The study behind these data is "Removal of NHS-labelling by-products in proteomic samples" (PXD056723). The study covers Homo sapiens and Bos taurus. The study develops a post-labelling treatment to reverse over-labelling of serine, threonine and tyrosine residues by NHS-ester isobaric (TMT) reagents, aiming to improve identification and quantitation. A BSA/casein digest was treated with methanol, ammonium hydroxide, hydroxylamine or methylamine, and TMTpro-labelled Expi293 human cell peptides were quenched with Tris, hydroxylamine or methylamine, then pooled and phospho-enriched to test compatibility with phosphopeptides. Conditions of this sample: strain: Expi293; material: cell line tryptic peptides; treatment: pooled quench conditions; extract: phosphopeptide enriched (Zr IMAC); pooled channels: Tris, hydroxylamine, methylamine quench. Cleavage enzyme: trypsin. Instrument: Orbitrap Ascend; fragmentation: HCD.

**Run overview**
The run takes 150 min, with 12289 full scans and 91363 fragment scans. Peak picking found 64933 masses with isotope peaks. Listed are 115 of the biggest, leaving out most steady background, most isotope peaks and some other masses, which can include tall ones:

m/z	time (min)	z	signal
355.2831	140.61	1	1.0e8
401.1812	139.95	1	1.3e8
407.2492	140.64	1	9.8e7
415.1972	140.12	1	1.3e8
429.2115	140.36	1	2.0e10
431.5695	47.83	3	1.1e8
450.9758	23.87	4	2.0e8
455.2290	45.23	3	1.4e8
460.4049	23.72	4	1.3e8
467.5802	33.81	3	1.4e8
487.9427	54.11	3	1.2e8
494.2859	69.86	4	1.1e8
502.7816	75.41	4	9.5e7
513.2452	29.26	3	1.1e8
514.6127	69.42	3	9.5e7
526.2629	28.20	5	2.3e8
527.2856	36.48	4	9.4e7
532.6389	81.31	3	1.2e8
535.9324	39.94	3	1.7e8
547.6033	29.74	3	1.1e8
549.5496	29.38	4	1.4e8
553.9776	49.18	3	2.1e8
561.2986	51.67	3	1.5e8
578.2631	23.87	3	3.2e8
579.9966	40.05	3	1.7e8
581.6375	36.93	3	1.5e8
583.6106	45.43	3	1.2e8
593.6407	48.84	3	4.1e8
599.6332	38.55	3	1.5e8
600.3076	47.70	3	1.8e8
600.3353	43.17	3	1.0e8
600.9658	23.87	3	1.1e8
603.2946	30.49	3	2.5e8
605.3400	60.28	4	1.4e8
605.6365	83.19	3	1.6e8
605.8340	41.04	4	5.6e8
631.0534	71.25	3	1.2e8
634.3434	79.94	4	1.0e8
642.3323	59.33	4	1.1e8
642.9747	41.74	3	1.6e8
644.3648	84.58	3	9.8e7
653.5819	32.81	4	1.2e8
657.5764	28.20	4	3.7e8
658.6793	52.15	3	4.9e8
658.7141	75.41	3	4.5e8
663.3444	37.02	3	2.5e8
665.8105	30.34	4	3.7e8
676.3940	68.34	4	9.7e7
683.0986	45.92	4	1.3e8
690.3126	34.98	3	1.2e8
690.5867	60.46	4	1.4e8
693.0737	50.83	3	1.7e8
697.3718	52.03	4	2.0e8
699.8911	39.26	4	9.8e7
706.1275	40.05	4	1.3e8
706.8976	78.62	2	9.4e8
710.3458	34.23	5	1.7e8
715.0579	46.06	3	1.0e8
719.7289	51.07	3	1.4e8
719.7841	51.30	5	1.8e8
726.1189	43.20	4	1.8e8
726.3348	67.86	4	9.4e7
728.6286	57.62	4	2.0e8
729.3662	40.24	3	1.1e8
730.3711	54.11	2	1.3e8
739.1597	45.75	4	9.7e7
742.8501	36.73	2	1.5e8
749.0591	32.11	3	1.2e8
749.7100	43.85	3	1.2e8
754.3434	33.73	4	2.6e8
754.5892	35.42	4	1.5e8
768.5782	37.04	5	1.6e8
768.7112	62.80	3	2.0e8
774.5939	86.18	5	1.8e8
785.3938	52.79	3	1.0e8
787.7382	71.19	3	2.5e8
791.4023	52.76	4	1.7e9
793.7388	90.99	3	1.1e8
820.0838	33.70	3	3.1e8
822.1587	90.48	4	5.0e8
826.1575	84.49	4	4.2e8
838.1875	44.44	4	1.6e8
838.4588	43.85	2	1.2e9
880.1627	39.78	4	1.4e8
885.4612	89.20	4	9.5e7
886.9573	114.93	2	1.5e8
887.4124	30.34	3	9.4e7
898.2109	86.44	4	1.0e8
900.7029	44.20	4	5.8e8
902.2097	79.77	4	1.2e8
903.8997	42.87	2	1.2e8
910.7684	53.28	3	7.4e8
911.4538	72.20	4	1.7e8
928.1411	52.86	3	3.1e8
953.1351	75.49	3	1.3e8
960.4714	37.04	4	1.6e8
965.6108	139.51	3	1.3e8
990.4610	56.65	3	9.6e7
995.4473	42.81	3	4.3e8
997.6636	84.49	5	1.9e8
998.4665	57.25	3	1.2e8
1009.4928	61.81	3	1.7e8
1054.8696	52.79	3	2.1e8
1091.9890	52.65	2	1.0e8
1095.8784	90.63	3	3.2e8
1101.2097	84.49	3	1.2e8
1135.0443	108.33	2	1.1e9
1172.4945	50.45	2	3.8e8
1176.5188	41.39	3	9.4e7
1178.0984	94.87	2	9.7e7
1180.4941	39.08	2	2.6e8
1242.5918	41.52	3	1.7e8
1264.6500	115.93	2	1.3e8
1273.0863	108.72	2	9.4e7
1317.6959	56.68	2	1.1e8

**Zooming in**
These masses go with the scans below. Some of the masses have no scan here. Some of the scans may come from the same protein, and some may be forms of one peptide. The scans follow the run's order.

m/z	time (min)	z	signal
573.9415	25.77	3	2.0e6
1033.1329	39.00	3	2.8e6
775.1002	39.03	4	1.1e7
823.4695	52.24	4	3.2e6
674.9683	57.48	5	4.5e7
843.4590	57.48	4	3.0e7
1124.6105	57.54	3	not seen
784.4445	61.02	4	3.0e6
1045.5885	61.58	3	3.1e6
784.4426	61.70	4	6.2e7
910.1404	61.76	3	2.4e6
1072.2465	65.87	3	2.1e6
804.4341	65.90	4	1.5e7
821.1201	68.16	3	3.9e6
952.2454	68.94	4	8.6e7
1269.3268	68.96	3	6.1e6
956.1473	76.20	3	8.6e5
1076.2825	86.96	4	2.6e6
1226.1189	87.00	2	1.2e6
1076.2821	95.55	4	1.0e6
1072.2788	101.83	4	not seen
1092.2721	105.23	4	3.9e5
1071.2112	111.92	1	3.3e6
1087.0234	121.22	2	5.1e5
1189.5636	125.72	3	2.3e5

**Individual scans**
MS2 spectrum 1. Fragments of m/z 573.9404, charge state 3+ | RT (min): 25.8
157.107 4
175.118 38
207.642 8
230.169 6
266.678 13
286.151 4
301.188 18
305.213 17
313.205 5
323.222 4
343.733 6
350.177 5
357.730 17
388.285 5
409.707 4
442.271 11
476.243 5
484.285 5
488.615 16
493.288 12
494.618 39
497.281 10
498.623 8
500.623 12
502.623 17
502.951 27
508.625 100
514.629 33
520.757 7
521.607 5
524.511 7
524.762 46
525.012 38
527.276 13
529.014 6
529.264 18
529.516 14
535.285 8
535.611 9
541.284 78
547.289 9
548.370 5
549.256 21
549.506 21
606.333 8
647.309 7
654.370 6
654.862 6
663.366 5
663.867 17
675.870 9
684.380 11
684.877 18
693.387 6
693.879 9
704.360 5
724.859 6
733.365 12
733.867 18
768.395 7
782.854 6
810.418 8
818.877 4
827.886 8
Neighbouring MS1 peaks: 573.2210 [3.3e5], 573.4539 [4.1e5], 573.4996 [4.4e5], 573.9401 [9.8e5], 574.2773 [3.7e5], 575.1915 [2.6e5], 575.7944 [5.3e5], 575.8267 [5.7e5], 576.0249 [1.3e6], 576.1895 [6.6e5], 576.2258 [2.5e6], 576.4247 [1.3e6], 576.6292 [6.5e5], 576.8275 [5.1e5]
Ions assigned: y(1)-H2O = 157.107; y(1) = 175.118; b(2)^2+ = 266.678; b(3)-H3PO4^2+ = 301.188; whole tag = 305.213; b(3)^2+ = 350.177; b(4)-H3PO4^2+ = 357.730; p-H3PO4^3+ = 541.284; y(7)-H3PO4 = 810.418
Likeliest peptide: (tmtpro)-ARS(ph)LPSS(ph)PERR - weak; (tmtpro)-ARS(ph)LPS(ph)SPERR - very weak

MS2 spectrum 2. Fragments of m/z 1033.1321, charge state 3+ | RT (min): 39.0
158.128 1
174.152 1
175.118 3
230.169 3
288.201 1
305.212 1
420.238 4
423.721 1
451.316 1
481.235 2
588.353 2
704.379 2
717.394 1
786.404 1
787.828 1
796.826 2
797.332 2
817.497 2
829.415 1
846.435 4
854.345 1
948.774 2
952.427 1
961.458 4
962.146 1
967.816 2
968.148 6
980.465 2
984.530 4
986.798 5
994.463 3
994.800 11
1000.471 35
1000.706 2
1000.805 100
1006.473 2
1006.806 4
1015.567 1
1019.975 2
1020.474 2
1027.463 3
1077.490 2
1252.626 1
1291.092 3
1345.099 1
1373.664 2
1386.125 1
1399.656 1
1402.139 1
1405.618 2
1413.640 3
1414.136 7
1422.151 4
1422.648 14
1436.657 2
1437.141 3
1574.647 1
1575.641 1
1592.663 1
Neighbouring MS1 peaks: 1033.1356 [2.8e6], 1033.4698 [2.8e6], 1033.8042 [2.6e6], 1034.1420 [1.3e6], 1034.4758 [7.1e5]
Ions assigned: y(1) = 175.118; y(2) = 288.201; whole tag = 305.212; b(1) = 420.238; y(7)^2+ = 423.721; y(8)^2+ = 481.235; y(5) = 588.353; b(7)-H3PO4^2+ = 704.379; y(6) = 717.394; y(13)-H2O^2+ = 787.828; y(13)^2+ = 796.826; y(13)^2+ M+1 = 797.332; y(7)-NH3 = 829.415; y(7) = 846.435; y(14)^2+ = 854.345; y(8) = 961.458; p-H3PO4^3+ = 1000.471; p-H3PO4^3+ M+1 = 1000.805; b(12)-H3PO4^2+ = 1019.975; b(12)-H3PO4^2+ M+1 = 1020.474; p-NH3^3+ = 1027.463; b(13)-H3PO4^2+ = 1077.490; b(6)-NH3 = 1373.664; y(13)-H2O = 1574.647; y(13)-NH3 = 1575.641; y(13) = 1592.663
Likeliest peptide: (tmtpro)-DIK(tmtpro)EES(ph)DEEEEDDEESGRLR - strong

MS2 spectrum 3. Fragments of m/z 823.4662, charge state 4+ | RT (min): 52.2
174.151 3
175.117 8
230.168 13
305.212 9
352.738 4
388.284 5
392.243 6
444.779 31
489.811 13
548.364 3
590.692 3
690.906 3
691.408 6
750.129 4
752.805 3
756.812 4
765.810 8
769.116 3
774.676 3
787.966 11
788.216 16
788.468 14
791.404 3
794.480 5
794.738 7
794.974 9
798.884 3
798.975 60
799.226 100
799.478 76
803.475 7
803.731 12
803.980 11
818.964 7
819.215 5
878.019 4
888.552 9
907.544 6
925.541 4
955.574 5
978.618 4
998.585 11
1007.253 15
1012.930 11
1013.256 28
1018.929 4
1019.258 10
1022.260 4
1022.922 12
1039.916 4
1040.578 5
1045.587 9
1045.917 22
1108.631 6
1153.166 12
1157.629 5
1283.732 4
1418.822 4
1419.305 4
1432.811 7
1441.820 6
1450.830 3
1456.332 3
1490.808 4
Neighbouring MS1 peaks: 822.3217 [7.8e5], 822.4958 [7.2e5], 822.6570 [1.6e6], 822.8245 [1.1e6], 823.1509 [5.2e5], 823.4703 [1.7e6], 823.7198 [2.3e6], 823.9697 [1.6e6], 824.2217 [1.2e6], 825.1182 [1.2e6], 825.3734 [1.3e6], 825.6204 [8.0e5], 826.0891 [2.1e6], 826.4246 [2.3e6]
Ions assigned: y(1) = 175.117; whole tag = 305.212; y(3)^2+ = 352.738; b(1) = 392.243; y(5)^2+ = 444.779; b(4)^2+ = 489.811; b(8)^2+ = 690.906; p-H3PO4^4+ = 798.975; p-H3PO4^4+ M+1 = 799.226; p-H3PO4^4+ M+2 = 799.478; p-H2O^4+ = 818.964; p-NH3^4+ = 819.215; y(5) = 888.552; b(10)^2+ = 955.574; b(4) = 978.618; b(14)-H3PO4^2+ = 1153.166; y(9)-H3PO4 = 1283.732
Likeliest peptide: (tmtpro)-SGPK(tmtpro)PFSAPK(tmtpro)PQTS(ph)PSPK(tmtpro)R - strong

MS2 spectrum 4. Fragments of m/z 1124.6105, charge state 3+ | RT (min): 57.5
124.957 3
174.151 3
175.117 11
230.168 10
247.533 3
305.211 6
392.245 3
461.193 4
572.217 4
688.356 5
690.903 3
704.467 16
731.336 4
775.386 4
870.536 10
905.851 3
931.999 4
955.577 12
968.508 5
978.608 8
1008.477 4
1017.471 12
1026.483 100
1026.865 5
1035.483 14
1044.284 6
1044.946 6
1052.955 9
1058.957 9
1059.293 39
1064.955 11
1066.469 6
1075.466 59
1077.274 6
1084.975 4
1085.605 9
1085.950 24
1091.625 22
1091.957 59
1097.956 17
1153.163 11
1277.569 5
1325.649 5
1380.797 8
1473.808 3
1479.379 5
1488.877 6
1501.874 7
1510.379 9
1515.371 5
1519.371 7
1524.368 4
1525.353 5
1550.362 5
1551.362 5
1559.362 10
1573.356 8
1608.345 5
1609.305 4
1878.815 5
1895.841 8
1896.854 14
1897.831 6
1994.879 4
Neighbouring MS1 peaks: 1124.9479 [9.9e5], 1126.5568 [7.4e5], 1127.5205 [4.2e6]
Ions assigned: y(1) = 175.117; whole tag = 305.211; b(1) = 392.245; b(8)^2+ = 690.903; y(3) = 704.467; y(9)^2+ = 731.336; y(5)-H3PO4 = 870.536; b(10)^2+ = 955.577; y(5) = 968.508; b(4) = 978.608; p-H3PO4^3+ = 1091.625; p-H3PO4^3+ M+1 = 1091.957; b(14)-H3PO4^2+ = 1153.163; b(8) = 1380.797
Likeliest peptide: (tmtpro)-SGPK(tmtpro)PFSAPK(tmtpro)PQTS(ph)PS(ph)PK(tmtpro)R isolated at M+1 - moderate

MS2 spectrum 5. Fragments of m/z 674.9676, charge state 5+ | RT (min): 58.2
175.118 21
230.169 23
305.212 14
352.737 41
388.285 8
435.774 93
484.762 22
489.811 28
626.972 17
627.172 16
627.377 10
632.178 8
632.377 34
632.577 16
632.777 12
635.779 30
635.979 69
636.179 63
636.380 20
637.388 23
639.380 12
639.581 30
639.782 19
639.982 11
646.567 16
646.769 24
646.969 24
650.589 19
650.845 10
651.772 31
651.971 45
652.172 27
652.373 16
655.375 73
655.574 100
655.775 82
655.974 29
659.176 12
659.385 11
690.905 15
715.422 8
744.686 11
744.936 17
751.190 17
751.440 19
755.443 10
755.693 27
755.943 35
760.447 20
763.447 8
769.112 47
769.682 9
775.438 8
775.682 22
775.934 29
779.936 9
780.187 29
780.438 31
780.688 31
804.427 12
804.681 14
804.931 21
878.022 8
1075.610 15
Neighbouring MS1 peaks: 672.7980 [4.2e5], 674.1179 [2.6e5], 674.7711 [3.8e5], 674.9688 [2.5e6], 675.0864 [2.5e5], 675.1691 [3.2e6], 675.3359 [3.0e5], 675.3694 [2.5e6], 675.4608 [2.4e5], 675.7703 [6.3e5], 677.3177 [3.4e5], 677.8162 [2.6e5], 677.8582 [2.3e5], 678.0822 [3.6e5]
Against scan 3, the neutral mass is about 79.97 Da heavier. Recurring here: that scan's b(4)^2+, b(8)^2+, y(1) and y(3)^2+. Shifted by that mass, divided by the ion's charge: that scan's y(5)^2+ to 484.762.
Ions assigned: y(1) = 175.118; whole tag = 305.212; y(3)^2+ = 352.737; y(5)-H3PO4^2+ = 435.774; y(5)^2+ = 484.762; b(4)^2+ = 489.811; b(10)^3+ = 637.388; p-H3PO4^5+ = 655.375; p-H3PO4^5+ M+1 = 655.574; p-H3PO4^5+ M+2 = 655.775; p-H3PO4^5+ M+3 = 655.974; b(8)^2+ = 690.905
Likeliest peptide: (tmtpro)-SGPK(tmtpro)PFSAPK(tmtpro)PQTS(ph)PS(ph)PK(tmtpro)R - strong

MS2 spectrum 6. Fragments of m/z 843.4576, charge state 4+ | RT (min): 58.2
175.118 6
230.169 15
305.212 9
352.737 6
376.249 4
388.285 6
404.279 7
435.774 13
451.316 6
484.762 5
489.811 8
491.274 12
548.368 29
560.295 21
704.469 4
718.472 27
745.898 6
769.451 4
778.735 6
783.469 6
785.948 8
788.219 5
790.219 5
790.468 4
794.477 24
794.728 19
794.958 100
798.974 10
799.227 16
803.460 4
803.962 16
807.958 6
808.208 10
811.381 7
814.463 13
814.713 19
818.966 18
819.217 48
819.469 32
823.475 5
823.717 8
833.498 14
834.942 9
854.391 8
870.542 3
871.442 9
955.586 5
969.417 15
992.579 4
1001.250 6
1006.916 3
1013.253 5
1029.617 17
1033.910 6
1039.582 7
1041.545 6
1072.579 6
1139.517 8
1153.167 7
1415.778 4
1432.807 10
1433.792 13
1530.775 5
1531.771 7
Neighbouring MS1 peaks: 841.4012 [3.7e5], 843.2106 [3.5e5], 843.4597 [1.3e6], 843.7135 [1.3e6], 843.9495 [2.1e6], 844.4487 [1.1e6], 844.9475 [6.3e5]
The same neutral mass as scan 5, in a different charge state and at about the same time. Recurring here: scan 5's b(4)^2+, y(1), y(3)^2+ and y(5)^2+.
Ions assigned: y(1) = 175.118; whole tag = 305.212; y(3)^2+ = 352.737; y(5)-H3PO4^2+ = 435.774; y(5)^2+ = 484.762; b(4)^2+ = 489.811; y(3) = 704.469; p-H3PO4^4+ = 818.966; p-H3PO4^4+ M+1 = 819.217; p-H3PO4^4+ M+2 = 819.469; y(5)-H3PO4 = 870.542; b(10)^2+ = 955.586; b(14)-H3PO4^2+ = 1153.167
Likeliest peptide: (tmtpro)-SGPK(tmtpro)PFSAPK(tmtpro)PQTS(ph)PS(ph)PK(tmtpro)R - strong

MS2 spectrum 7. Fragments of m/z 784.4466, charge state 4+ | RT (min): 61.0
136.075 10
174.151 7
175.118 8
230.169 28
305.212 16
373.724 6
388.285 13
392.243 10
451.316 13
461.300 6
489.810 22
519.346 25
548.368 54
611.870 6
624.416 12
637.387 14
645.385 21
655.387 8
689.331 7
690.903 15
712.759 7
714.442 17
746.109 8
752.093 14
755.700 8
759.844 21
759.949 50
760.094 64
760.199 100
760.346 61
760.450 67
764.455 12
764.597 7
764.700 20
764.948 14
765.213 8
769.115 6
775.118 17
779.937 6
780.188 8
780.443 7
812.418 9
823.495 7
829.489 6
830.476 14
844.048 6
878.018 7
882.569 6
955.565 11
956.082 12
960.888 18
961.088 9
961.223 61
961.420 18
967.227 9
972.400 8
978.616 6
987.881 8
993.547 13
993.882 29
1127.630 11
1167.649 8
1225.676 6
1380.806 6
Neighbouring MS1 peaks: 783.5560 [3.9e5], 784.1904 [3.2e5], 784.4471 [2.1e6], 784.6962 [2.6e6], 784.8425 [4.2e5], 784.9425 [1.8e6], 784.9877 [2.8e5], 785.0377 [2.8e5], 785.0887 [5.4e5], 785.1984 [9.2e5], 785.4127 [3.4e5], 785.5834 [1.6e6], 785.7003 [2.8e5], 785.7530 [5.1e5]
Relative to scan 3, the neutral mass is about 156.08 Da lighter. Shared peaks include that scan's b(1), b(4), b(4)^2+ and b(8)^2+.
Ions assigned: whole tag = 305.212; b(1) = 392.243; y(1) = 451.316; b(4)^2+ = 489.810; y(2) = 548.368; b(6)^2+ = 611.870; b(10)^3+ = 637.387; b(7)^2+ = 655.387; b(8)^2+ = 690.903; y(4)-H3PO4 = 714.442; b(13)^3+ = 746.109; p-H3PO4^4+ = 759.949; p-H3PO4^4+ M+1 = 760.199; p-H3PO4^4+ M+2 = 760.450; internal K(tmtpro)PFS = 764.455; b(14)^3+ = 775.118; p-H2O^4+ = 779.937; p-NH3^4+ = 780.188; p-NH3^4+ M+1 = 780.443; y(4) = 812.418; b(4) = 978.616; y(8)-H3PO4 = 1127.630; b(8) = 1380.806
Likeliest peptide: (tmtpro)-SGPK(tmtpro)PFSAPK(tmtpro)PQTSPS(ph)PK(tmtpro) - very strong

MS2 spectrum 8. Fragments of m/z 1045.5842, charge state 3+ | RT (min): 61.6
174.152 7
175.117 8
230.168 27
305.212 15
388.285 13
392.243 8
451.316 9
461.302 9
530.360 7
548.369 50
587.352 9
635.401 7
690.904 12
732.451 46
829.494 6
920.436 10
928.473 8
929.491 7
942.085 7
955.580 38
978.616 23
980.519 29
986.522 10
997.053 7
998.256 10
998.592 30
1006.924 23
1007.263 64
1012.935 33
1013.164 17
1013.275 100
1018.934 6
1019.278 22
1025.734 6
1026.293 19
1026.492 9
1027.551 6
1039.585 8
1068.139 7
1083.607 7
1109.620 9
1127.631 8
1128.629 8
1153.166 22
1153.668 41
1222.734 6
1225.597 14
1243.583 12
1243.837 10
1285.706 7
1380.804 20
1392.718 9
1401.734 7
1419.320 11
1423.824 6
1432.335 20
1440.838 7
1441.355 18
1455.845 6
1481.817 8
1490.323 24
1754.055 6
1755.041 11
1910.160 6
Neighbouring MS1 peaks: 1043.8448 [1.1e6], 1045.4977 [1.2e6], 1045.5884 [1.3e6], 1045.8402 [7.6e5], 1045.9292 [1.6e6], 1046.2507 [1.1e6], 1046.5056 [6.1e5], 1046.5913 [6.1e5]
The same neutral mass as scan 7, at another charge. A modification may sit on another residue here, which would move the fragments between the two sites. The peaks in common include scan 7's b(1), b(4), b(8), b(8)^2+, y(1) and y(2).
Ions assigned: whole tag = 305.212; b(1) = 392.243; y(1) = 451.316; y(2)-H2O = 530.360; y(2) = 548.369; y(3) = 635.401; b(8)^2+ = 690.904; y(4) = 732.451; b(10)^2+ = 955.580; b(4) = 978.616; p-H3PO4^3+ = 1012.935; p-H3PO4^3+ M+1 = 1013.275; p-H2O^3+ = 1039.585; b(12)^2+ = 1068.139; y(8)-H3PO4 = 1127.631; y(8)-H3PO4 M+1 = 1128.629; b(14)-H3PO4^2+ = 1153.166; b(14)-H3PO4^2+ M+1 = 1153.668; b(6) = 1222.734; y(8) = 1225.597; b(8) = 1380.804; b(10) = 1910.160
Likeliest peptide: (tmtpro)-SGPK(tmtpro)PFSAPK(tmtpro)PQTS(ph)PSPK(tmtpro) - strong; (tmtpro)-SGPK(tmtpro)PFSAPK(tmtpro)PQT(ph)SPSPK(tmtpro) - very weak

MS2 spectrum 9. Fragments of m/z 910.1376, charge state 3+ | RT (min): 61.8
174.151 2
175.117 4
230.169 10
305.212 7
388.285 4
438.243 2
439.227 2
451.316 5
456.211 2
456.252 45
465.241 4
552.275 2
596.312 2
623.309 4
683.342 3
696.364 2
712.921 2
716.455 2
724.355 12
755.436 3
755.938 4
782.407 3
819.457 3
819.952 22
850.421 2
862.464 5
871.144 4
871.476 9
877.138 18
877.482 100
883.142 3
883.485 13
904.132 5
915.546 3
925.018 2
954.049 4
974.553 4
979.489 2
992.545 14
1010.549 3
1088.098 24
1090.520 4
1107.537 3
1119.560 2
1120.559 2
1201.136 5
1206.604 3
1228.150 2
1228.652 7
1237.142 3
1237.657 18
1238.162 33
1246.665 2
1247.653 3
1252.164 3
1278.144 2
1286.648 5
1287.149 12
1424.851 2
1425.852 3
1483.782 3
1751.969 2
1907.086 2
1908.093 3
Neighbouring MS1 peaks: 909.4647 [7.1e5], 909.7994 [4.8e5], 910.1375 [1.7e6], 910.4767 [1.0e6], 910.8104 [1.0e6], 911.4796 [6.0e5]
Ions assigned: y(1) = 175.117; whole tag = 305.212; y(4)-H2O = 438.243; y(4)-NH3 = 439.227; y(4) = 456.252; b(1) = 465.241; b(2) = 552.275; y(6)-H3PO4 = 596.312; b(3) = 623.309; y(7)-H3PO4 = 683.342; a(4) = 696.364; y(11)-H3PO4^2+ = 712.921; b(4) = 724.355; y(8)-H3PO4 = 782.407; b(10)^2+ = 819.952; p-H3PO4^3+ = 877.482; p-H2O^3+ = 904.132; internal PSAQVK(tmtpro) = 915.546; b(12)^2+ = 925.018; y(16)-H3PO4^2+ = 954.049; b(13)^2+ = 974.553; y(10)-H3PO4 = 992.545; b(16)-H3PO4^2+ = 1088.098; y(10) = 1090.520; b(8) = 1107.537; b(9) = 1206.604; y(11)-H3PO4 = 1424.851; y(11)-H3PO4 M+1 = 1425.852; y(16)-H3PO4 = 1907.086; y(16)-H3PO4 M+1 = 1908.093
Likeliest peptide: (tmtpro)-C(cam)SATPSAQVK(tmtpro)PIVSAS(ph)PPSR - very strong

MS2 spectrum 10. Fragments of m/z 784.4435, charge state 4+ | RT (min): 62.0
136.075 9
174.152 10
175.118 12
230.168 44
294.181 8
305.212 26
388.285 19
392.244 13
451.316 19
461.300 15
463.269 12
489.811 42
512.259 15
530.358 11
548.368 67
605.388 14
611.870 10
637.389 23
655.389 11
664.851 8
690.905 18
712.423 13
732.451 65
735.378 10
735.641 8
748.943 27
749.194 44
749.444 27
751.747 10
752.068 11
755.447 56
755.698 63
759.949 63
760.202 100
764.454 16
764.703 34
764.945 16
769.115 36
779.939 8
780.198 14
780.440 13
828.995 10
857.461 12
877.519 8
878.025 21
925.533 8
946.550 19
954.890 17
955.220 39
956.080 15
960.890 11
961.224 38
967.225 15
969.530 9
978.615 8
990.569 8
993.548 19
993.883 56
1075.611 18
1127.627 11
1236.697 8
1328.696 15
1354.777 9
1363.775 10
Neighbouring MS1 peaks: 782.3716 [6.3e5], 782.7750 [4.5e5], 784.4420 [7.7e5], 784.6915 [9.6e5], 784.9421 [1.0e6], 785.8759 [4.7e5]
Same precursor as scan 7. A modification may sit on another residue here, which would move the fragments between the two sites. Recurring here: that scan's b(4), b(4)^2+, b(6)^2+, b(7)^2+, b(8)^2+, b(10)^3+, y(1) and y(2).
Ions assigned: whole tag = 305.212; b(1) = 392.244; y(1) = 451.316; b(4)^2+ = 489.811; y(2)-H2O = 530.358; y(2) = 548.368; b(6)^2+ = 611.870; b(10)^3+ = 637.389; b(7)^2+ = 655.389; b(8)^2+ = 690.905; b(12)^3+ = 712.423; y(4) = 732.451; p-H3PO4^4+ = 759.949; p-H3PO4^4+ M+1 = 760.202; internal K(tmtpro)PFS = 764.454; p-H2O^4+ = 779.939; y(10)-H3PO4^2+ = 828.995; b(4) = 978.615; y(8)-H3PO4 = 1127.627; b(8)-NH3 = 1363.775
Likeliest peptide: (tmtpro)-SGPK(tmtpro)PFSAPK(tmtpro)PQTS(ph)PSPK(tmtpro) - strong; (tmtpro)-SGPK(tmtpro)PFSAPK(tmtpro)PQT(ph)SPSPK(tmtpro) - very weak

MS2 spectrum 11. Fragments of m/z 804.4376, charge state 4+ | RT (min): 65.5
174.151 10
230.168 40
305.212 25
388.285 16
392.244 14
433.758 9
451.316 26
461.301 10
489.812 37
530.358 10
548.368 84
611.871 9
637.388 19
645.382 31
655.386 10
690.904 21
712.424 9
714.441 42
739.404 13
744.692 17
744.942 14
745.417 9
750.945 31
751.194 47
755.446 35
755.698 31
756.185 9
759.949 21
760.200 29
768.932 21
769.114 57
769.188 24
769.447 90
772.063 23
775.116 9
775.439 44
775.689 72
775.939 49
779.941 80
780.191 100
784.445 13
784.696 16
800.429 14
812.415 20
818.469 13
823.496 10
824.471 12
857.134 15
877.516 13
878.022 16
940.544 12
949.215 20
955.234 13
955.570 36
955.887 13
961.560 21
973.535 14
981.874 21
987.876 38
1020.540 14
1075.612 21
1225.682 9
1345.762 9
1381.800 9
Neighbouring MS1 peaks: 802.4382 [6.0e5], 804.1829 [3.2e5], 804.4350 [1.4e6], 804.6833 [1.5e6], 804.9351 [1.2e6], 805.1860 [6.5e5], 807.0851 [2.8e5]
Compared with scan 7, the neutral mass is about 79.96 Da heavier. Shared peaks include scan 7's b(4)^2+, b(6)^2+, b(7)^2+, b(8)^2+, b(10)^3+, y(1), y(2) and y(4).
Ions assigned: whole tag = 305.212; b(1) = 392.244; y(1) = 451.316; b(4)^2+ = 489.812; y(2)-H2O = 530.358; y(2) = 548.368; b(6)^2+ = 611.871; b(10)^3+ = 637.388; b(7)^2+ = 655.386; b(8)^2+ = 690.904; b(12)^3+ = 712.424; y(4)-H3PO4 = 714.441; p-H3PO4^4+ = 779.941; p-H3PO4^4+ M+1 = 780.191; y(4) = 812.415
Likeliest peptide: (tmtpro)-SGPK(tmtpro)PFSAPK(tmtpro)PQTS(ph)PS(ph)PK(tmtpro) - strong; (tmtpro)-SGPK(tmtpro)PFSAPK(tmtpro)PQT(ph)SPS(ph)PK(tmtpro) - very weak

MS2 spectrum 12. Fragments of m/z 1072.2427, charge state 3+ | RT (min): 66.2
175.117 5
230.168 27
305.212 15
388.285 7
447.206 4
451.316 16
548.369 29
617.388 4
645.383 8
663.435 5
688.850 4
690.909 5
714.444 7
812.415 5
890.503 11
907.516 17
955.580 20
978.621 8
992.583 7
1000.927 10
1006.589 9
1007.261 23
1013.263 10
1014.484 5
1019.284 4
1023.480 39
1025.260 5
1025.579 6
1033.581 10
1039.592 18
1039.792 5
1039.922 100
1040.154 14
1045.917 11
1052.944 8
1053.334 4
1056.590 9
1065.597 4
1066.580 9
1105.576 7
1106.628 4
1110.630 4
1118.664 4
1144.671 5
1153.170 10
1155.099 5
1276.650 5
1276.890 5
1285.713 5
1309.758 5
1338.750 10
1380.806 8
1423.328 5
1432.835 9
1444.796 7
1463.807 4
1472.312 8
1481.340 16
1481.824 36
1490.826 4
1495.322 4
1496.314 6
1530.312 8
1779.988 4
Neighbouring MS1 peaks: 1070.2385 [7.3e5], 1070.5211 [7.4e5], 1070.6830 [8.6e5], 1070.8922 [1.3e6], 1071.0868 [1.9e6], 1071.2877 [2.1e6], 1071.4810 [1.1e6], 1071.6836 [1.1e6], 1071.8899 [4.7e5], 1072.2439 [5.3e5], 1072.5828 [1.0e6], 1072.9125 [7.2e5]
Same neutral mass as scan 11, in a different charge state. Recurring here: scan 11's b(8)^2+, y(1), y(2) and y(4).
Ions assigned: whole tag = 305.212; y(1) = 451.316; y(2) = 548.369; y(3)-H3PO4 = 617.388; b(8)^2+ = 690.909; y(4)-H3PO4 = 714.444; y(4) = 812.415; b(10)^2+ = 955.580; b(4) = 978.621; p-H3PO4^3+ = 1039.592; p-NH3^3+ = 1066.580; b(13)^2+ = 1118.664; b(14)-H3PO4^2+ = 1153.170; b(7) = 1309.758; b(8) = 1380.806
Likeliest peptide: (tmtpro)-SGPK(tmtpro)PFSAPK(tmtpro)PQTS(ph)PS(ph)PK(tmtpro) - strong

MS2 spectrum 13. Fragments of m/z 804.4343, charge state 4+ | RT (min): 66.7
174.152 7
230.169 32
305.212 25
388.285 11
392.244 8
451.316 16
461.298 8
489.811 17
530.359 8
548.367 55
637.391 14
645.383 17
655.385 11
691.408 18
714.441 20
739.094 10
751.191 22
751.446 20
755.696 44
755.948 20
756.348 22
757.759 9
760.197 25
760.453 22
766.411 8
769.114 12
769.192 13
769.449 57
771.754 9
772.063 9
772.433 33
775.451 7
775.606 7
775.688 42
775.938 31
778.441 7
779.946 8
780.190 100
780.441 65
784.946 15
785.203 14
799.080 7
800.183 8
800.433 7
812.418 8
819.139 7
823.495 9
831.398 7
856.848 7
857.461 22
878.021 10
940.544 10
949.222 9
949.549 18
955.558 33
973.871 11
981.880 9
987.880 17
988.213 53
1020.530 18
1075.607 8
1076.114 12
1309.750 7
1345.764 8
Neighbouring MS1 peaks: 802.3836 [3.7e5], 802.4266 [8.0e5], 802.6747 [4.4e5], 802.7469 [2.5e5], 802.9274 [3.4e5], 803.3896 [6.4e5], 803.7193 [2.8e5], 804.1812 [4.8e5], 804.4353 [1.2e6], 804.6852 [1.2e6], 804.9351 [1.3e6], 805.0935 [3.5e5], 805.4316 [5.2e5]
The same neutral mass as scan 12, at another charge and at about the same time. The peaks in common include that scan's y(1), y(2) and y(4).
Ions assigned: whole tag = 305.212; b(1) = 392.244; y(1) = 451.316; b(4)^2+ = 489.811; y(2)-H2O = 530.359; y(2) = 548.367; b(10)^3+ = 637.391; b(7)^2+ = 655.385; y(4)-H3PO4 = 714.441; p-H3PO4^4+ = 779.946; p-NH3^4+ = 800.183; p-NH3^4+ M+1 = 800.433; y(4) = 812.418
Likeliest peptide: (tmtpro)-SGPK(tmtpro)PFSAPK(tmtpro)PQTS(ph)PS(ph)PK(tmtpro) - moderate; (tmtpro)-SGPK(tmtpro)PFSAPK(tmtpro)PQT(ph)SPS(ph)PK(tmtpro) - very weak

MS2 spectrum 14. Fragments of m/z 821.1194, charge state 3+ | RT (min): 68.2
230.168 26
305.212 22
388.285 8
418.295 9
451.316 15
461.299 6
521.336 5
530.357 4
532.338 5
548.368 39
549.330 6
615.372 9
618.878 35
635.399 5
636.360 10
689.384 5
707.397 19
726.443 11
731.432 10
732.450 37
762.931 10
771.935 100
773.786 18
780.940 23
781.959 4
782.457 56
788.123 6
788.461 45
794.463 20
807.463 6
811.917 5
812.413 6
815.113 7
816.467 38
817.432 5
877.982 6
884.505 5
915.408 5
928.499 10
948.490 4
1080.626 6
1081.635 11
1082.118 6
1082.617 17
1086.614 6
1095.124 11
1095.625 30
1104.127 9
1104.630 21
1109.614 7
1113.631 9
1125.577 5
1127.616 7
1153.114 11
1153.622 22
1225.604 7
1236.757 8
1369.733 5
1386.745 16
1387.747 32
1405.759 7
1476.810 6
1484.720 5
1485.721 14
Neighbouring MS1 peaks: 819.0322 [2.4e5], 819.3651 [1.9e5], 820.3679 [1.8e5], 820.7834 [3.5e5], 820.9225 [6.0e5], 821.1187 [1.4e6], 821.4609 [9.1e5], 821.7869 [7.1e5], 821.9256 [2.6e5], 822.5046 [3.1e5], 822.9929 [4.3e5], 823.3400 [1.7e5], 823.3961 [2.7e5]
Against scan 8, the neutral mass is about 673.39 Da lighter. The peaks in common include scan 8's y(1), y(2), y(3), y(4) and y(8). Moved by the same mass, divided by the ion's charge: that scan's b(6) to 549.330 (b(2) here), b(8) to 707.397 (b(4) here), b(10) to 1236.757 (b(6) here), b(10)^2+ to 618.878 (b(6)^2+ here), b(12)^2+ to 731.432 (b(8)^2+ here).
Ions assigned: whole tag = 305.212; y(1) = 451.316; a(2) = 521.336; y(2)-H2O = 530.357; y(2) = 548.368; b(2) = 549.330; b(6)^2+ = 618.878; y(3) = 635.399; b(3) = 636.360; b(4)-H2O = 689.384; b(4) = 707.397; b(8)^2+ = 731.432; y(4) = 732.450; b(9)^2+ = 781.959; p-H3PO4^3+ = 788.461; p-H2O^3+ = 815.113; b(10)-H3PO4^2+ = 816.467; y(10)^2+ = 877.982; b(12)-H2O^2+ = 948.490; y(8) = 1225.604; b(6) = 1236.757
Likeliest peptide: (tmtpro)-PFSAPK(tmtpro)PQTS(ph)PSPK(tmtpro) - very strong

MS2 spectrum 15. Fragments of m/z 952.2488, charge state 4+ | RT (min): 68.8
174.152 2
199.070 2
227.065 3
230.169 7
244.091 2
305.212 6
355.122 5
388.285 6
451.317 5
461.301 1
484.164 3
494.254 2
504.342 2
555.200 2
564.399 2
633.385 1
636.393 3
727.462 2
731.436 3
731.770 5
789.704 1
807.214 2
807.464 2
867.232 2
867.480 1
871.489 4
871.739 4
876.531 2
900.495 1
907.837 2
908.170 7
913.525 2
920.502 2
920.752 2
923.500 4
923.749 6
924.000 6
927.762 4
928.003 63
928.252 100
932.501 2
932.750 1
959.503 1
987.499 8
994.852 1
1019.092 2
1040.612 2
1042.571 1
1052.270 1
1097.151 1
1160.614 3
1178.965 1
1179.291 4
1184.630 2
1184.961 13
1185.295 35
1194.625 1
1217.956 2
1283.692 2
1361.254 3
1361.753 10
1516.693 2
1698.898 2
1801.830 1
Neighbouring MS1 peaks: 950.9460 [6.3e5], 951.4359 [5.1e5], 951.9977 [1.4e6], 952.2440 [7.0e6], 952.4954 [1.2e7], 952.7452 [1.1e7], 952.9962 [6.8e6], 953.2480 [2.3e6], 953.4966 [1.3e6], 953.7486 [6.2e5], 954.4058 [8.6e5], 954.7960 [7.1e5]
Ions assigned: b(2)-H3PO4 = 227.065; whole tag = 305.212; b(3)-H3PO4 = 355.122; y(1) = 451.317; b(4)-H3PO4 = 484.164; b(6)-H3PO4^2+ = 494.254; b(5)-H3PO4 = 555.200; y(2) = 564.399; y(8)^3+ = 636.393; y(3) = 727.462; y(11)^3+ = 731.436; y(11)^3+ M+1 = 731.770; y(16)^3+ = 907.837; y(5) = 913.525; b(6)-H3PO4 = 987.499; y(6) = 1042.571; y(16)^2+ = 1361.254; b(11)-H3PO4 = 1516.693; b(14)-H3PO4 = 1801.830
Likeliest peptide: (ac)-S(ph)DQEAK(tmtpro)PSTEDLGDK(tmtpro)K(tmtpro)EGEYIK(tmtpro) - strong

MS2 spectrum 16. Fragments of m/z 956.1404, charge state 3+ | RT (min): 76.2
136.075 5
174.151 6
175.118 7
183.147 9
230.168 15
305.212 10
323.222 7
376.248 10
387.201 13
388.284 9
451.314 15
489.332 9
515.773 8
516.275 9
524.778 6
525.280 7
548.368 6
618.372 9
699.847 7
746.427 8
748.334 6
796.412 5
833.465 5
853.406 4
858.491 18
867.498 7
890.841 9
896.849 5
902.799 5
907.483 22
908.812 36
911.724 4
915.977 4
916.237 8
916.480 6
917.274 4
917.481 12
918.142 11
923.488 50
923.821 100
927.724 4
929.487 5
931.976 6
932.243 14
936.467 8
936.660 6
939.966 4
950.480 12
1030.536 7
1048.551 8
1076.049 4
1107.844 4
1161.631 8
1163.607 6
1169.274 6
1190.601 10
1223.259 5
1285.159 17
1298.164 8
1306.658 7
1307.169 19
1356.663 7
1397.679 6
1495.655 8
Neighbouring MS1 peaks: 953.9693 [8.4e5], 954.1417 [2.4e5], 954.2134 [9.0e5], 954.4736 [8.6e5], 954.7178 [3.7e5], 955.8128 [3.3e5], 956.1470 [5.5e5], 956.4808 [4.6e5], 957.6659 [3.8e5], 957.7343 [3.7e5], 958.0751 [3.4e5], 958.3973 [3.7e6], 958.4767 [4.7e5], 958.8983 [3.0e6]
Ions assigned: y(1) = 175.118; whole tag = 305.212; b(1) = 376.248; y(7)^2+ = 387.201; b(2) = 489.332; b(3) = 618.372; b(4) = 746.427; b(5) = 833.465; b(7)-H2O = 1030.536; b(7) = 1048.551; b(8) = 1161.631
Likeliest peptide: (tmtpro)-ALEQSQSLPLPAPTSTS(ph)PSRGNSR isolated at M+1 - moderate; (tmtpro)-ALEQSQSLPLPAPTS(ph)TSPSRGNSR isolated at M+1 - very weak; (tmtpro)-ALEQSQSLPLPAPTST(ph)SPSRGNSR isolated at M+1 - very weak

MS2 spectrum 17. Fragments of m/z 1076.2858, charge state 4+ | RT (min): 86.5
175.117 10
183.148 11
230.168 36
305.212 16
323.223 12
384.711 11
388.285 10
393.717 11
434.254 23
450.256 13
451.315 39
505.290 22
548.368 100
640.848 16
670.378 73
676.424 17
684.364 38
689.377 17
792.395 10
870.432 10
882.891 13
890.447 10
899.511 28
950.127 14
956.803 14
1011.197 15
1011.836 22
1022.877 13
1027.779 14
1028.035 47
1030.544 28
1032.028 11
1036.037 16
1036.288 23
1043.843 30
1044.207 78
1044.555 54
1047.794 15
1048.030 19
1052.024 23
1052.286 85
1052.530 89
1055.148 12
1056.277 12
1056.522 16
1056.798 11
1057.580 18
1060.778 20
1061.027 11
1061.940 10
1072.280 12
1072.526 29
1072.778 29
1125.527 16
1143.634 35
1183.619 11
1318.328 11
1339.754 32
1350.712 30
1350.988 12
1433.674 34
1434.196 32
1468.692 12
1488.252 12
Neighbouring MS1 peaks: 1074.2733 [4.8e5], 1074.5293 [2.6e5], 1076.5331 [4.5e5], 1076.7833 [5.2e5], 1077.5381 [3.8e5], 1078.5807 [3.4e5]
Ions assigned: whole tag = 305.212; b(1) = 434.254; y(1) = 451.315; b(2) = 505.290; y(2) = 548.368; b(9)^2+ = 640.848; y(9)^2+ = 670.378; y(3) = 676.424; b(10)^2+ = 684.364; b(4) = 689.377; b(13)^2+ = 870.432; b(6) = 899.511; b(7) = 1030.544; b(8) = 1143.634; y(9) = 1339.754
Likeliest peptide: (tmtpro)-EAPSPLMIHSPQM(ox)SQFQSLTHQS(ph)PPQQNVQPK(tmtpro) - weak; (tmtpro)-EAPSPLMIHSPQM(ox)SQFQS(ph)LTHQSPPQQNVQPK(tmtpro) - very weak; (tmtpro)-EAPSPLMIHSPQM(ox)S(ph)QFQSLTHQSPPQQNVQPK(tmtpro) - very weak; (tmtpro)-EAPSPLMIHSPQM(ox)SQFQSLT(ph)HQSPPQQNVQPK(tmtpro) - very weak

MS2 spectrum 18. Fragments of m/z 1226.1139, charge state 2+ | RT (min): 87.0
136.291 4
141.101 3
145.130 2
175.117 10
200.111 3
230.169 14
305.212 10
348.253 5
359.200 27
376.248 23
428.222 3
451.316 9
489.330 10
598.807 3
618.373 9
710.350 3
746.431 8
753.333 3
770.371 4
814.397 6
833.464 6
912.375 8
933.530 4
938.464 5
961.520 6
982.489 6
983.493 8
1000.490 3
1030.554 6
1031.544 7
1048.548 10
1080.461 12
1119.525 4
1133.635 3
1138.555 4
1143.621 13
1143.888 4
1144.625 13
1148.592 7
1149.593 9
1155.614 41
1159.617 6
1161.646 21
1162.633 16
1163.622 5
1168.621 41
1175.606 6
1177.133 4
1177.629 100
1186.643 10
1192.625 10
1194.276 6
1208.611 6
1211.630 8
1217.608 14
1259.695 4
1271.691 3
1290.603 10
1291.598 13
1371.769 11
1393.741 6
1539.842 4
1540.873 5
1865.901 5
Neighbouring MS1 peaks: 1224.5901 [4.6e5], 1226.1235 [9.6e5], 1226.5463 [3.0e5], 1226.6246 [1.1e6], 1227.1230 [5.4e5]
Ions assigned: y(1) = 175.117; whole tag = 305.212; a(1) = 348.253; y(3) = 359.200; b(1) = 376.248; y(4)-H3PO4 = 428.222; b(2) = 489.330; b(3) = 618.373; b(4) = 746.431; y(8)-H3PO4 = 814.397; b(5) = 833.464; y(8) = 912.375; a(6) = 933.530; b(6) = 961.520; y(10)-H3PO4 = 982.489; b(7) = 1048.548; y(10) = 1080.461; a(8) = 1133.635; b(8)-H2O = 1143.621; b(8)-H2O M+1 = 1144.625; b(8) = 1161.646; p-H3PO4^2+ = 1177.133; y(12)-H3PO4 = 1192.625; p-NH3^2+ = 1217.608; y(12) = 1290.603; y(12) M+1 = 1291.598; b(10) = 1371.769; b(12) = 1539.842
Likeliest peptide: (tmtpro)-ALEQSQSLPLPAPTSTS(ph)PSR - strong

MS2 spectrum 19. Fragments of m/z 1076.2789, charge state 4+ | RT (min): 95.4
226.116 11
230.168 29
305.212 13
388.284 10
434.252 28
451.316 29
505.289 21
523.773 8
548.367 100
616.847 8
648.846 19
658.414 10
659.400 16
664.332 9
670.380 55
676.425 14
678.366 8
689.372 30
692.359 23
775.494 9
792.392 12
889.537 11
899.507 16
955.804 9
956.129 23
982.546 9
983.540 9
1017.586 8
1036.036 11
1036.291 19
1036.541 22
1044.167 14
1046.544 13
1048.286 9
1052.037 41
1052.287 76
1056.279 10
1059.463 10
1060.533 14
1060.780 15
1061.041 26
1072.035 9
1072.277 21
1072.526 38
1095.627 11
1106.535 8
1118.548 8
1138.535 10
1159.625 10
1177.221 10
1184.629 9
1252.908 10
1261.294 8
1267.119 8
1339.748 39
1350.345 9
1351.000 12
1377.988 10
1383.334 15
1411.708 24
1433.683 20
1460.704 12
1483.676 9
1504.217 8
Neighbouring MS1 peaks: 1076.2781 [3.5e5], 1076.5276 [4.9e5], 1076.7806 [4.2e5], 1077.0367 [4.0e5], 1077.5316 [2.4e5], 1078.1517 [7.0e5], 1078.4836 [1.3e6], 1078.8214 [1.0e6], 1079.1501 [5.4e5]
Ions assigned: internal PQ = 226.116; whole tag = 305.212; b(1) = 434.252; y(1) = 451.316; b(2) = 505.289; y(2) = 548.367; b(9)^2+ = 648.846; y(3)-H2O = 658.414; y(3)-NH3 = 659.400; internal PPQQNV = 664.332; y(9)^2+ = 670.380; y(3) = 676.425; b(4) = 689.372; b(10)^2+ = 692.359; y(4) = 775.494; y(5) = 889.537; b(6) = 899.507; b(7)-CH4SO = 982.546; y(6) = 1017.586; b(7) = 1046.544; b(8)-CH4SO = 1095.627; b(17)-H3PO4^2+ = 1106.535; b(27)^3+ = 1138.535; b(8) = 1159.625; y(9) = 1339.748
Likeliest peptide: (tmtpro)-EAPSPLM(ox)IHSPQMS(ph)QFQSLTHQSPPQQNVQPK(tmtpro) - weak; (tmtpro)-EAPSPLM(ox)IHS(ph)PQMSQFQSLTHQSPPQQNVQPK(tmtpro) - very weak; (tmtpro)-EAPSPLM(ox)IHSPQMSQFQSLTHQS(ph)PPQQNVQPK(tmtpro) - very weak; (tmtpro)-EAPSPLM(ox)IHSPQMSQFQS(ph)LTHQSPPQQNVQPK(tmtpro) - very weak

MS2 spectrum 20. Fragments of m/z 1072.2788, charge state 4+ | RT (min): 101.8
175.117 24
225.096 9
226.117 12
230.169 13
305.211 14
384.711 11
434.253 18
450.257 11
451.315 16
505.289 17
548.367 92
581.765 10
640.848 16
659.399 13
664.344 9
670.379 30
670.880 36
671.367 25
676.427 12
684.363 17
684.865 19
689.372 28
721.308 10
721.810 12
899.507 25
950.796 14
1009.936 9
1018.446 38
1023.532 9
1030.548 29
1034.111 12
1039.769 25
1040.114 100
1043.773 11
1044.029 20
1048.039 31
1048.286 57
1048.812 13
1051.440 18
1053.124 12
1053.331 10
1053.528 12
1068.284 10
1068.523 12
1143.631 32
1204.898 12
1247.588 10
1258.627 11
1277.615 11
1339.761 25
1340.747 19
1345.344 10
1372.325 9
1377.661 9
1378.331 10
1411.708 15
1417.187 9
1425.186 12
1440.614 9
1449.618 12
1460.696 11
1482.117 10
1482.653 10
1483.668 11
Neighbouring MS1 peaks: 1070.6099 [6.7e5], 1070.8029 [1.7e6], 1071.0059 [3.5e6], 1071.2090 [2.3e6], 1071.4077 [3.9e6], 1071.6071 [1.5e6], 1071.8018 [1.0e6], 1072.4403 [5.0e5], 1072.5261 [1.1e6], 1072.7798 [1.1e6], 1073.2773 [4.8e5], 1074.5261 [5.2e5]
Ions assigned: whole tag = 305.211; b(1) = 434.253; y(1) = 451.315; b(2) = 505.289; y(2) = 548.367; b(9)^2+ = 640.848; y(3)-NH3 = 659.399; y(9)^2+ = 670.379; y(9)^2+ M+1 = 670.880; b(4)-H2O = 671.367; y(3) = 676.427; b(10)^2+ = 684.363; b(10)^2+ M+1 = 684.865; b(4) = 689.372; b(6) = 899.507; b(7) = 1030.548; b(8) = 1143.631; y(9) = 1339.761; b(23)-H3PO4^2+ = 1425.186
Likeliest peptide: (tmtpro)-EAPSPLMIHSPQMSQFQSLTHQS(ph)PPQQNVQPK(tmtpro) - very weak; (tmtpro)-EAPSPLMIHSPQMS(ph)QFQSLTHQSPPQQNVQPK(tmtpro) - very weak; (tmtpro)-EAPSPLMIHSPQMSQFQS(ph)LTHQSPPQQNVQPK(tmtpro) - very weak; (tmtpro)-EAPSPLMIHS(ph)PQMSQFQSLTHQSPPQQNVQPK(tmtpro) - very weak

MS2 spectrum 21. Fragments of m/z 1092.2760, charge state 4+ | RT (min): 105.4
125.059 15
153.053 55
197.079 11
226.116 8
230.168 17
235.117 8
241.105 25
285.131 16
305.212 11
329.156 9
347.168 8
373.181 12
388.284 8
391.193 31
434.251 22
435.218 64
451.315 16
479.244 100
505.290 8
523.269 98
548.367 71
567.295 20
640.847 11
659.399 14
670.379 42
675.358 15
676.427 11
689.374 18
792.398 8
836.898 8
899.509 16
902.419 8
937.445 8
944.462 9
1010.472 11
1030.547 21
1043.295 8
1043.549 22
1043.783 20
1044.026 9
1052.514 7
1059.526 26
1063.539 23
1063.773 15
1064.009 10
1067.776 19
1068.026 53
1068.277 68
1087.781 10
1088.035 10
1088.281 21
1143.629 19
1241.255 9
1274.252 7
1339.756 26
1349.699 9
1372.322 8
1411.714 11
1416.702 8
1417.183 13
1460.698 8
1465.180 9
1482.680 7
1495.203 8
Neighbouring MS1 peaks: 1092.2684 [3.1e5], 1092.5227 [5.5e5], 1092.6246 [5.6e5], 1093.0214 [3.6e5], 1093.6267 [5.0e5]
Ions assigned: whole tag = 305.212; b(1) = 434.251; y(1) = 451.315; b(2) = 505.290; y(2) = 548.367; b(9)^2+ = 640.847; y(3)-NH3 = 659.399; y(9)^2+ = 670.379; b(10)-H3PO4^2+ = 675.358; y(3) = 676.427; b(4) = 689.374; b(12)^2+ = 836.898; b(6) = 899.509; b(13)^2+ = 902.419; b(7) = 1030.547; p-H3PO4^4+ = 1067.776; p-H3PO4^4+ M+1 = 1068.026; p-H3PO4^4+ M+2 = 1068.277; b(8) = 1143.629; y(9) = 1339.756; b(10)-H3PO4 = 1349.699; b(23)-H3PO4^2+ = 1465.180
Likeliest peptide: (tmtpro)-EAPSPLMIHS(ph)PQMSQFQSLTHQS(ph)PPQQNVQPK(tmtpro) - very weak; (tmtpro)-EAPSPLMIHS(ph)PQMSQFQS(ph)LTHQSPPQQNVQPK(tmtpro) - very weak; (tmtpro)-EAPSPLMIHS(ph)PQMS(ph)QFQSLTHQSPPQQNVQPK(tmtpro) - very weak; (tmtpro)-EAPSPLMIHS(ph)PQMSQFQSLT(ph)HQSPPQQNVQPK(tmtpro) - very weak

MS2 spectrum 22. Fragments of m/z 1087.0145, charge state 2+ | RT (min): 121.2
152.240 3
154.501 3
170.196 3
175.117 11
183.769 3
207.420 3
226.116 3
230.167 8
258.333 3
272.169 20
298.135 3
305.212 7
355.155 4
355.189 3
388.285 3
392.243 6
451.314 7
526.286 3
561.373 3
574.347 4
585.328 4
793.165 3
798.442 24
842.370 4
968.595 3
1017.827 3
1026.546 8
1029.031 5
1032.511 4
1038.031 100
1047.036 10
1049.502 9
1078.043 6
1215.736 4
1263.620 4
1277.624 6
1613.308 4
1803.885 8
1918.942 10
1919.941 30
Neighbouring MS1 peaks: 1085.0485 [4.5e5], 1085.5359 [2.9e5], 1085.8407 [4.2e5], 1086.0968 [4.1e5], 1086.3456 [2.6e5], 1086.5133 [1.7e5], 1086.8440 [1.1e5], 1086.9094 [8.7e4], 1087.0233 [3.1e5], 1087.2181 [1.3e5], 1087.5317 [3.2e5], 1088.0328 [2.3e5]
Ions assigned: y(1) = 175.117; y(2) = 272.169; whole tag = 305.212; b(1) = 392.243; b(3)-H3PO4 = 574.347; y(5) = 585.328; y(8) = 798.442; y(10) = 1026.546; p-H3PO4^2+ = 1038.031; b(9)-H3PO4 = 1277.624; b(15)-H3PO4 = 1803.885
Likeliest peptide: (tmtpro)-SLS(ph)C(cam)LSDLDGGVALEPR - moderate; (tmtpro)-SLSC(cam)LS(ph)DLDGGVALEPR - very weak

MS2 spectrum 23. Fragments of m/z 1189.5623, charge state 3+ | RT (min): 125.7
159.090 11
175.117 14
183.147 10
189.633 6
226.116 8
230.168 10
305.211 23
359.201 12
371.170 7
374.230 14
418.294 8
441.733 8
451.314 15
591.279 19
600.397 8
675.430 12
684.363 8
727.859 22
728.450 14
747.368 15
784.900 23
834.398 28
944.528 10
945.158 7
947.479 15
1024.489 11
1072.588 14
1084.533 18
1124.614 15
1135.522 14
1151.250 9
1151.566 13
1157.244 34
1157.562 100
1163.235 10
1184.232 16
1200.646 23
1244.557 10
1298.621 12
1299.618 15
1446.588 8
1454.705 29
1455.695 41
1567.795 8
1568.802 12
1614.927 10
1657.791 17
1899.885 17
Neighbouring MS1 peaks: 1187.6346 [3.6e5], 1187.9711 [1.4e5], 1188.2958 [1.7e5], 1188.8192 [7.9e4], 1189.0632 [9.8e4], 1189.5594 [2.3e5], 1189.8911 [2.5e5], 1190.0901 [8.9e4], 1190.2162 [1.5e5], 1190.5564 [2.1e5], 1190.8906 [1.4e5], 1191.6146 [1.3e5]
Ions assigned: imm. W = 159.090; y(1) = 175.117; whole tag = 305.211; internal PSW = 371.170; y(6) = 591.279; b(3)-H3PO4 = 600.397; y(14)^2+ = 727.859; b(4)-H3PO4 = 728.450; y(8) = 747.368; y(9) = 834.398; b(6)-H3PO4 = 944.528; y(10) = 947.479; b(6)-H2O = 1024.489; b(7)-H3PO4 = 1072.588; y(11) = 1084.533; b(8)-H3PO4 = 1200.646; b(8) = 1298.621; b(8) M+1 = 1299.618; y(14) = 1454.705; y(15) = 1567.795; y(15) M+1 = 1568.802
Likeliest peptide: (tmtpro)-S(ph)LLQSEQQPSWTDDLPLC(cam)HLSGVGSASNR - very strong

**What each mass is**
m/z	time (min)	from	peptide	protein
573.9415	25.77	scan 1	(tmtpro)-ARS(ph)LPSS(ph)PERR (site uncertain)	PPP1R3D
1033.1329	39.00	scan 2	(tmtpro)-DIK(tmtpro)EES(ph)DEEEEDDEESGRLR	RBM33
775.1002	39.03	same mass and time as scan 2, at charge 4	(tmtpro)-DIK(tmtpro)EES(ph)DEEEEDDEESGRLR	RBM33
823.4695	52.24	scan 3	(tmtpro)-SGPK(tmtpro)PFSAPK(tmtpro)PQTS(ph)PSPK(tmtpro)R	CAP1
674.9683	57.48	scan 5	(tmtpro)-SGPK(tmtpro)PFSAPK(tmtpro)PQTS(ph)PS(ph)PK(tmtpro)R	CAP1
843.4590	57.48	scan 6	(tmtpro)-SGPK(tmtpro)PFSAPK(tmtpro)PQTS(ph)PS(ph)PK(tmtpro)R	CAP1
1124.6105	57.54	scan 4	(tmtpro)-SGPK(tmtpro)PFSAPK(tmtpro)PQTS(ph)PS(ph)PK(tmtpro)R isolated at M+1 (uncertain)	CAP1, if the peptide is right
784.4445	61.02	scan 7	(tmtpro)-SGPK(tmtpro)PFSAPK(tmtpro)PQTSPS(ph)PK(tmtpro)	CAP1
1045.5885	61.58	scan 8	(tmtpro)-SGPK(tmtpro)PFSAPK(tmtpro)PQTS(ph)PSPK(tmtpro) (site uncertain)	CAP1
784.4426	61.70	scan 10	(tmtpro)-SGPK(tmtpro)PFSAPK(tmtpro)PQTS(ph)PSPK(tmtpro) (site uncertain)	CAP1
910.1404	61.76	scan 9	(tmtpro)-C(cam)SATPSAQVK(tmtpro)PIVSAS(ph)PPSR	RBM33
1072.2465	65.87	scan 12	(tmtpro)-SGPK(tmtpro)PFSAPK(tmtpro)PQTS(ph)PS(ph)PK(tmtpro)	CAP1
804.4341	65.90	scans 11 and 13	(tmtpro)-SGPK(tmtpro)PFSAPK(tmtpro)PQTS(ph)PS(ph)PK(tmtpro) (site uncertain)	CAP1
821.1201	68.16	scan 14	(tmtpro)-PFSAPK(tmtpro)PQTS(ph)PSPK(tmtpro)	CAP1
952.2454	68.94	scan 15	(ac)-S(ph)DQEAK(tmtpro)PSTEDLGDK(tmtpro)K(tmtpro)EGEYIK(tmtpro)	SUMO1
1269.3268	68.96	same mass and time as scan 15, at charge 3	(ac)-S(ph)DQEAK(tmtpro)PSTEDLGDK(tmtpro)K(tmtpro)EGEYIK(tmtpro)	SUMO1
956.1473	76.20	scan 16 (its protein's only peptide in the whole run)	(tmtpro)-ALEQSQSLPLPAPTSTS(ph)PSRGNSR isolated at M+1 (uncertain)	MCF2L, if the peptide is right (rests on one peptide)
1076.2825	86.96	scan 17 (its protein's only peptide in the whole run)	(tmtpro)-EAPSPLMIHSPQM(ox)SQFQSLTHQS(ph)PPQQNVQPK(tmtpro) (site uncertain)	BRD4 (rests on one peptide)
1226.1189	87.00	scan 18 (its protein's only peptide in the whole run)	(tmtpro)-ALEQSQSLPLPAPTSTS(ph)PSR	MCF2L (rests on one peptide)
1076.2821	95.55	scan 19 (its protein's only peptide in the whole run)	(tmtpro)-EAPSPLM(ox)IHSPQMS(ph)QFQSLTHQSPPQQNVQPK(tmtpro) (site uncertain)	BRD4 (rests on one peptide)
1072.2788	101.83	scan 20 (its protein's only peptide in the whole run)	(tmtpro)-EAPSPLMIHSPQMSQFQSLTHQS(ph)PPQQNVQPK(tmtpro) (site uncertain)	BRD4 (rests on one peptide)
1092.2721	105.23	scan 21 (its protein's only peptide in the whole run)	(tmtpro)-EAPSPLMIHS(ph)PQMSQFQSLTHQS(ph)PPQQNVQPK(tmtpro) (site uncertain)	BRD4 (rests on one peptide)
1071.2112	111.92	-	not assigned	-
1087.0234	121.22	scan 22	(tmtpro)-SLS(ph)C(cam)LSDLDGGVALEPR (site uncertain)	PPP1R3D
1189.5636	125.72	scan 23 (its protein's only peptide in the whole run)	(tmtpro)-S(ph)LLQSEQQPSWTDDLPLC(cam)HLSGVGSASNR	TAB1 (rests on one peptide)

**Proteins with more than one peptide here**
- Scans 1 and 22: 2 peptides of Protein phosphatase 1 regulatory subunit 3D (PPP1R3D, O95685). These scans cover residues 23-39 and 72-82 of its 299 residues.
- Scans 2 and 9: 2 peptides of RNA-binding protein 33 (RBM33, Q96EV2). These scans cover residues 200-219 and 726-745 of its 1170 residues.
- Scans 3, 5, 6, 7, 8, 10, 11, 12, 13 and 14: 3 peptides of Adenylyl cyclase-associated protein 1 (CAP1, Q01518). These scans cover residues 295-313 of its 475 residues. Scan 4 may belong here too.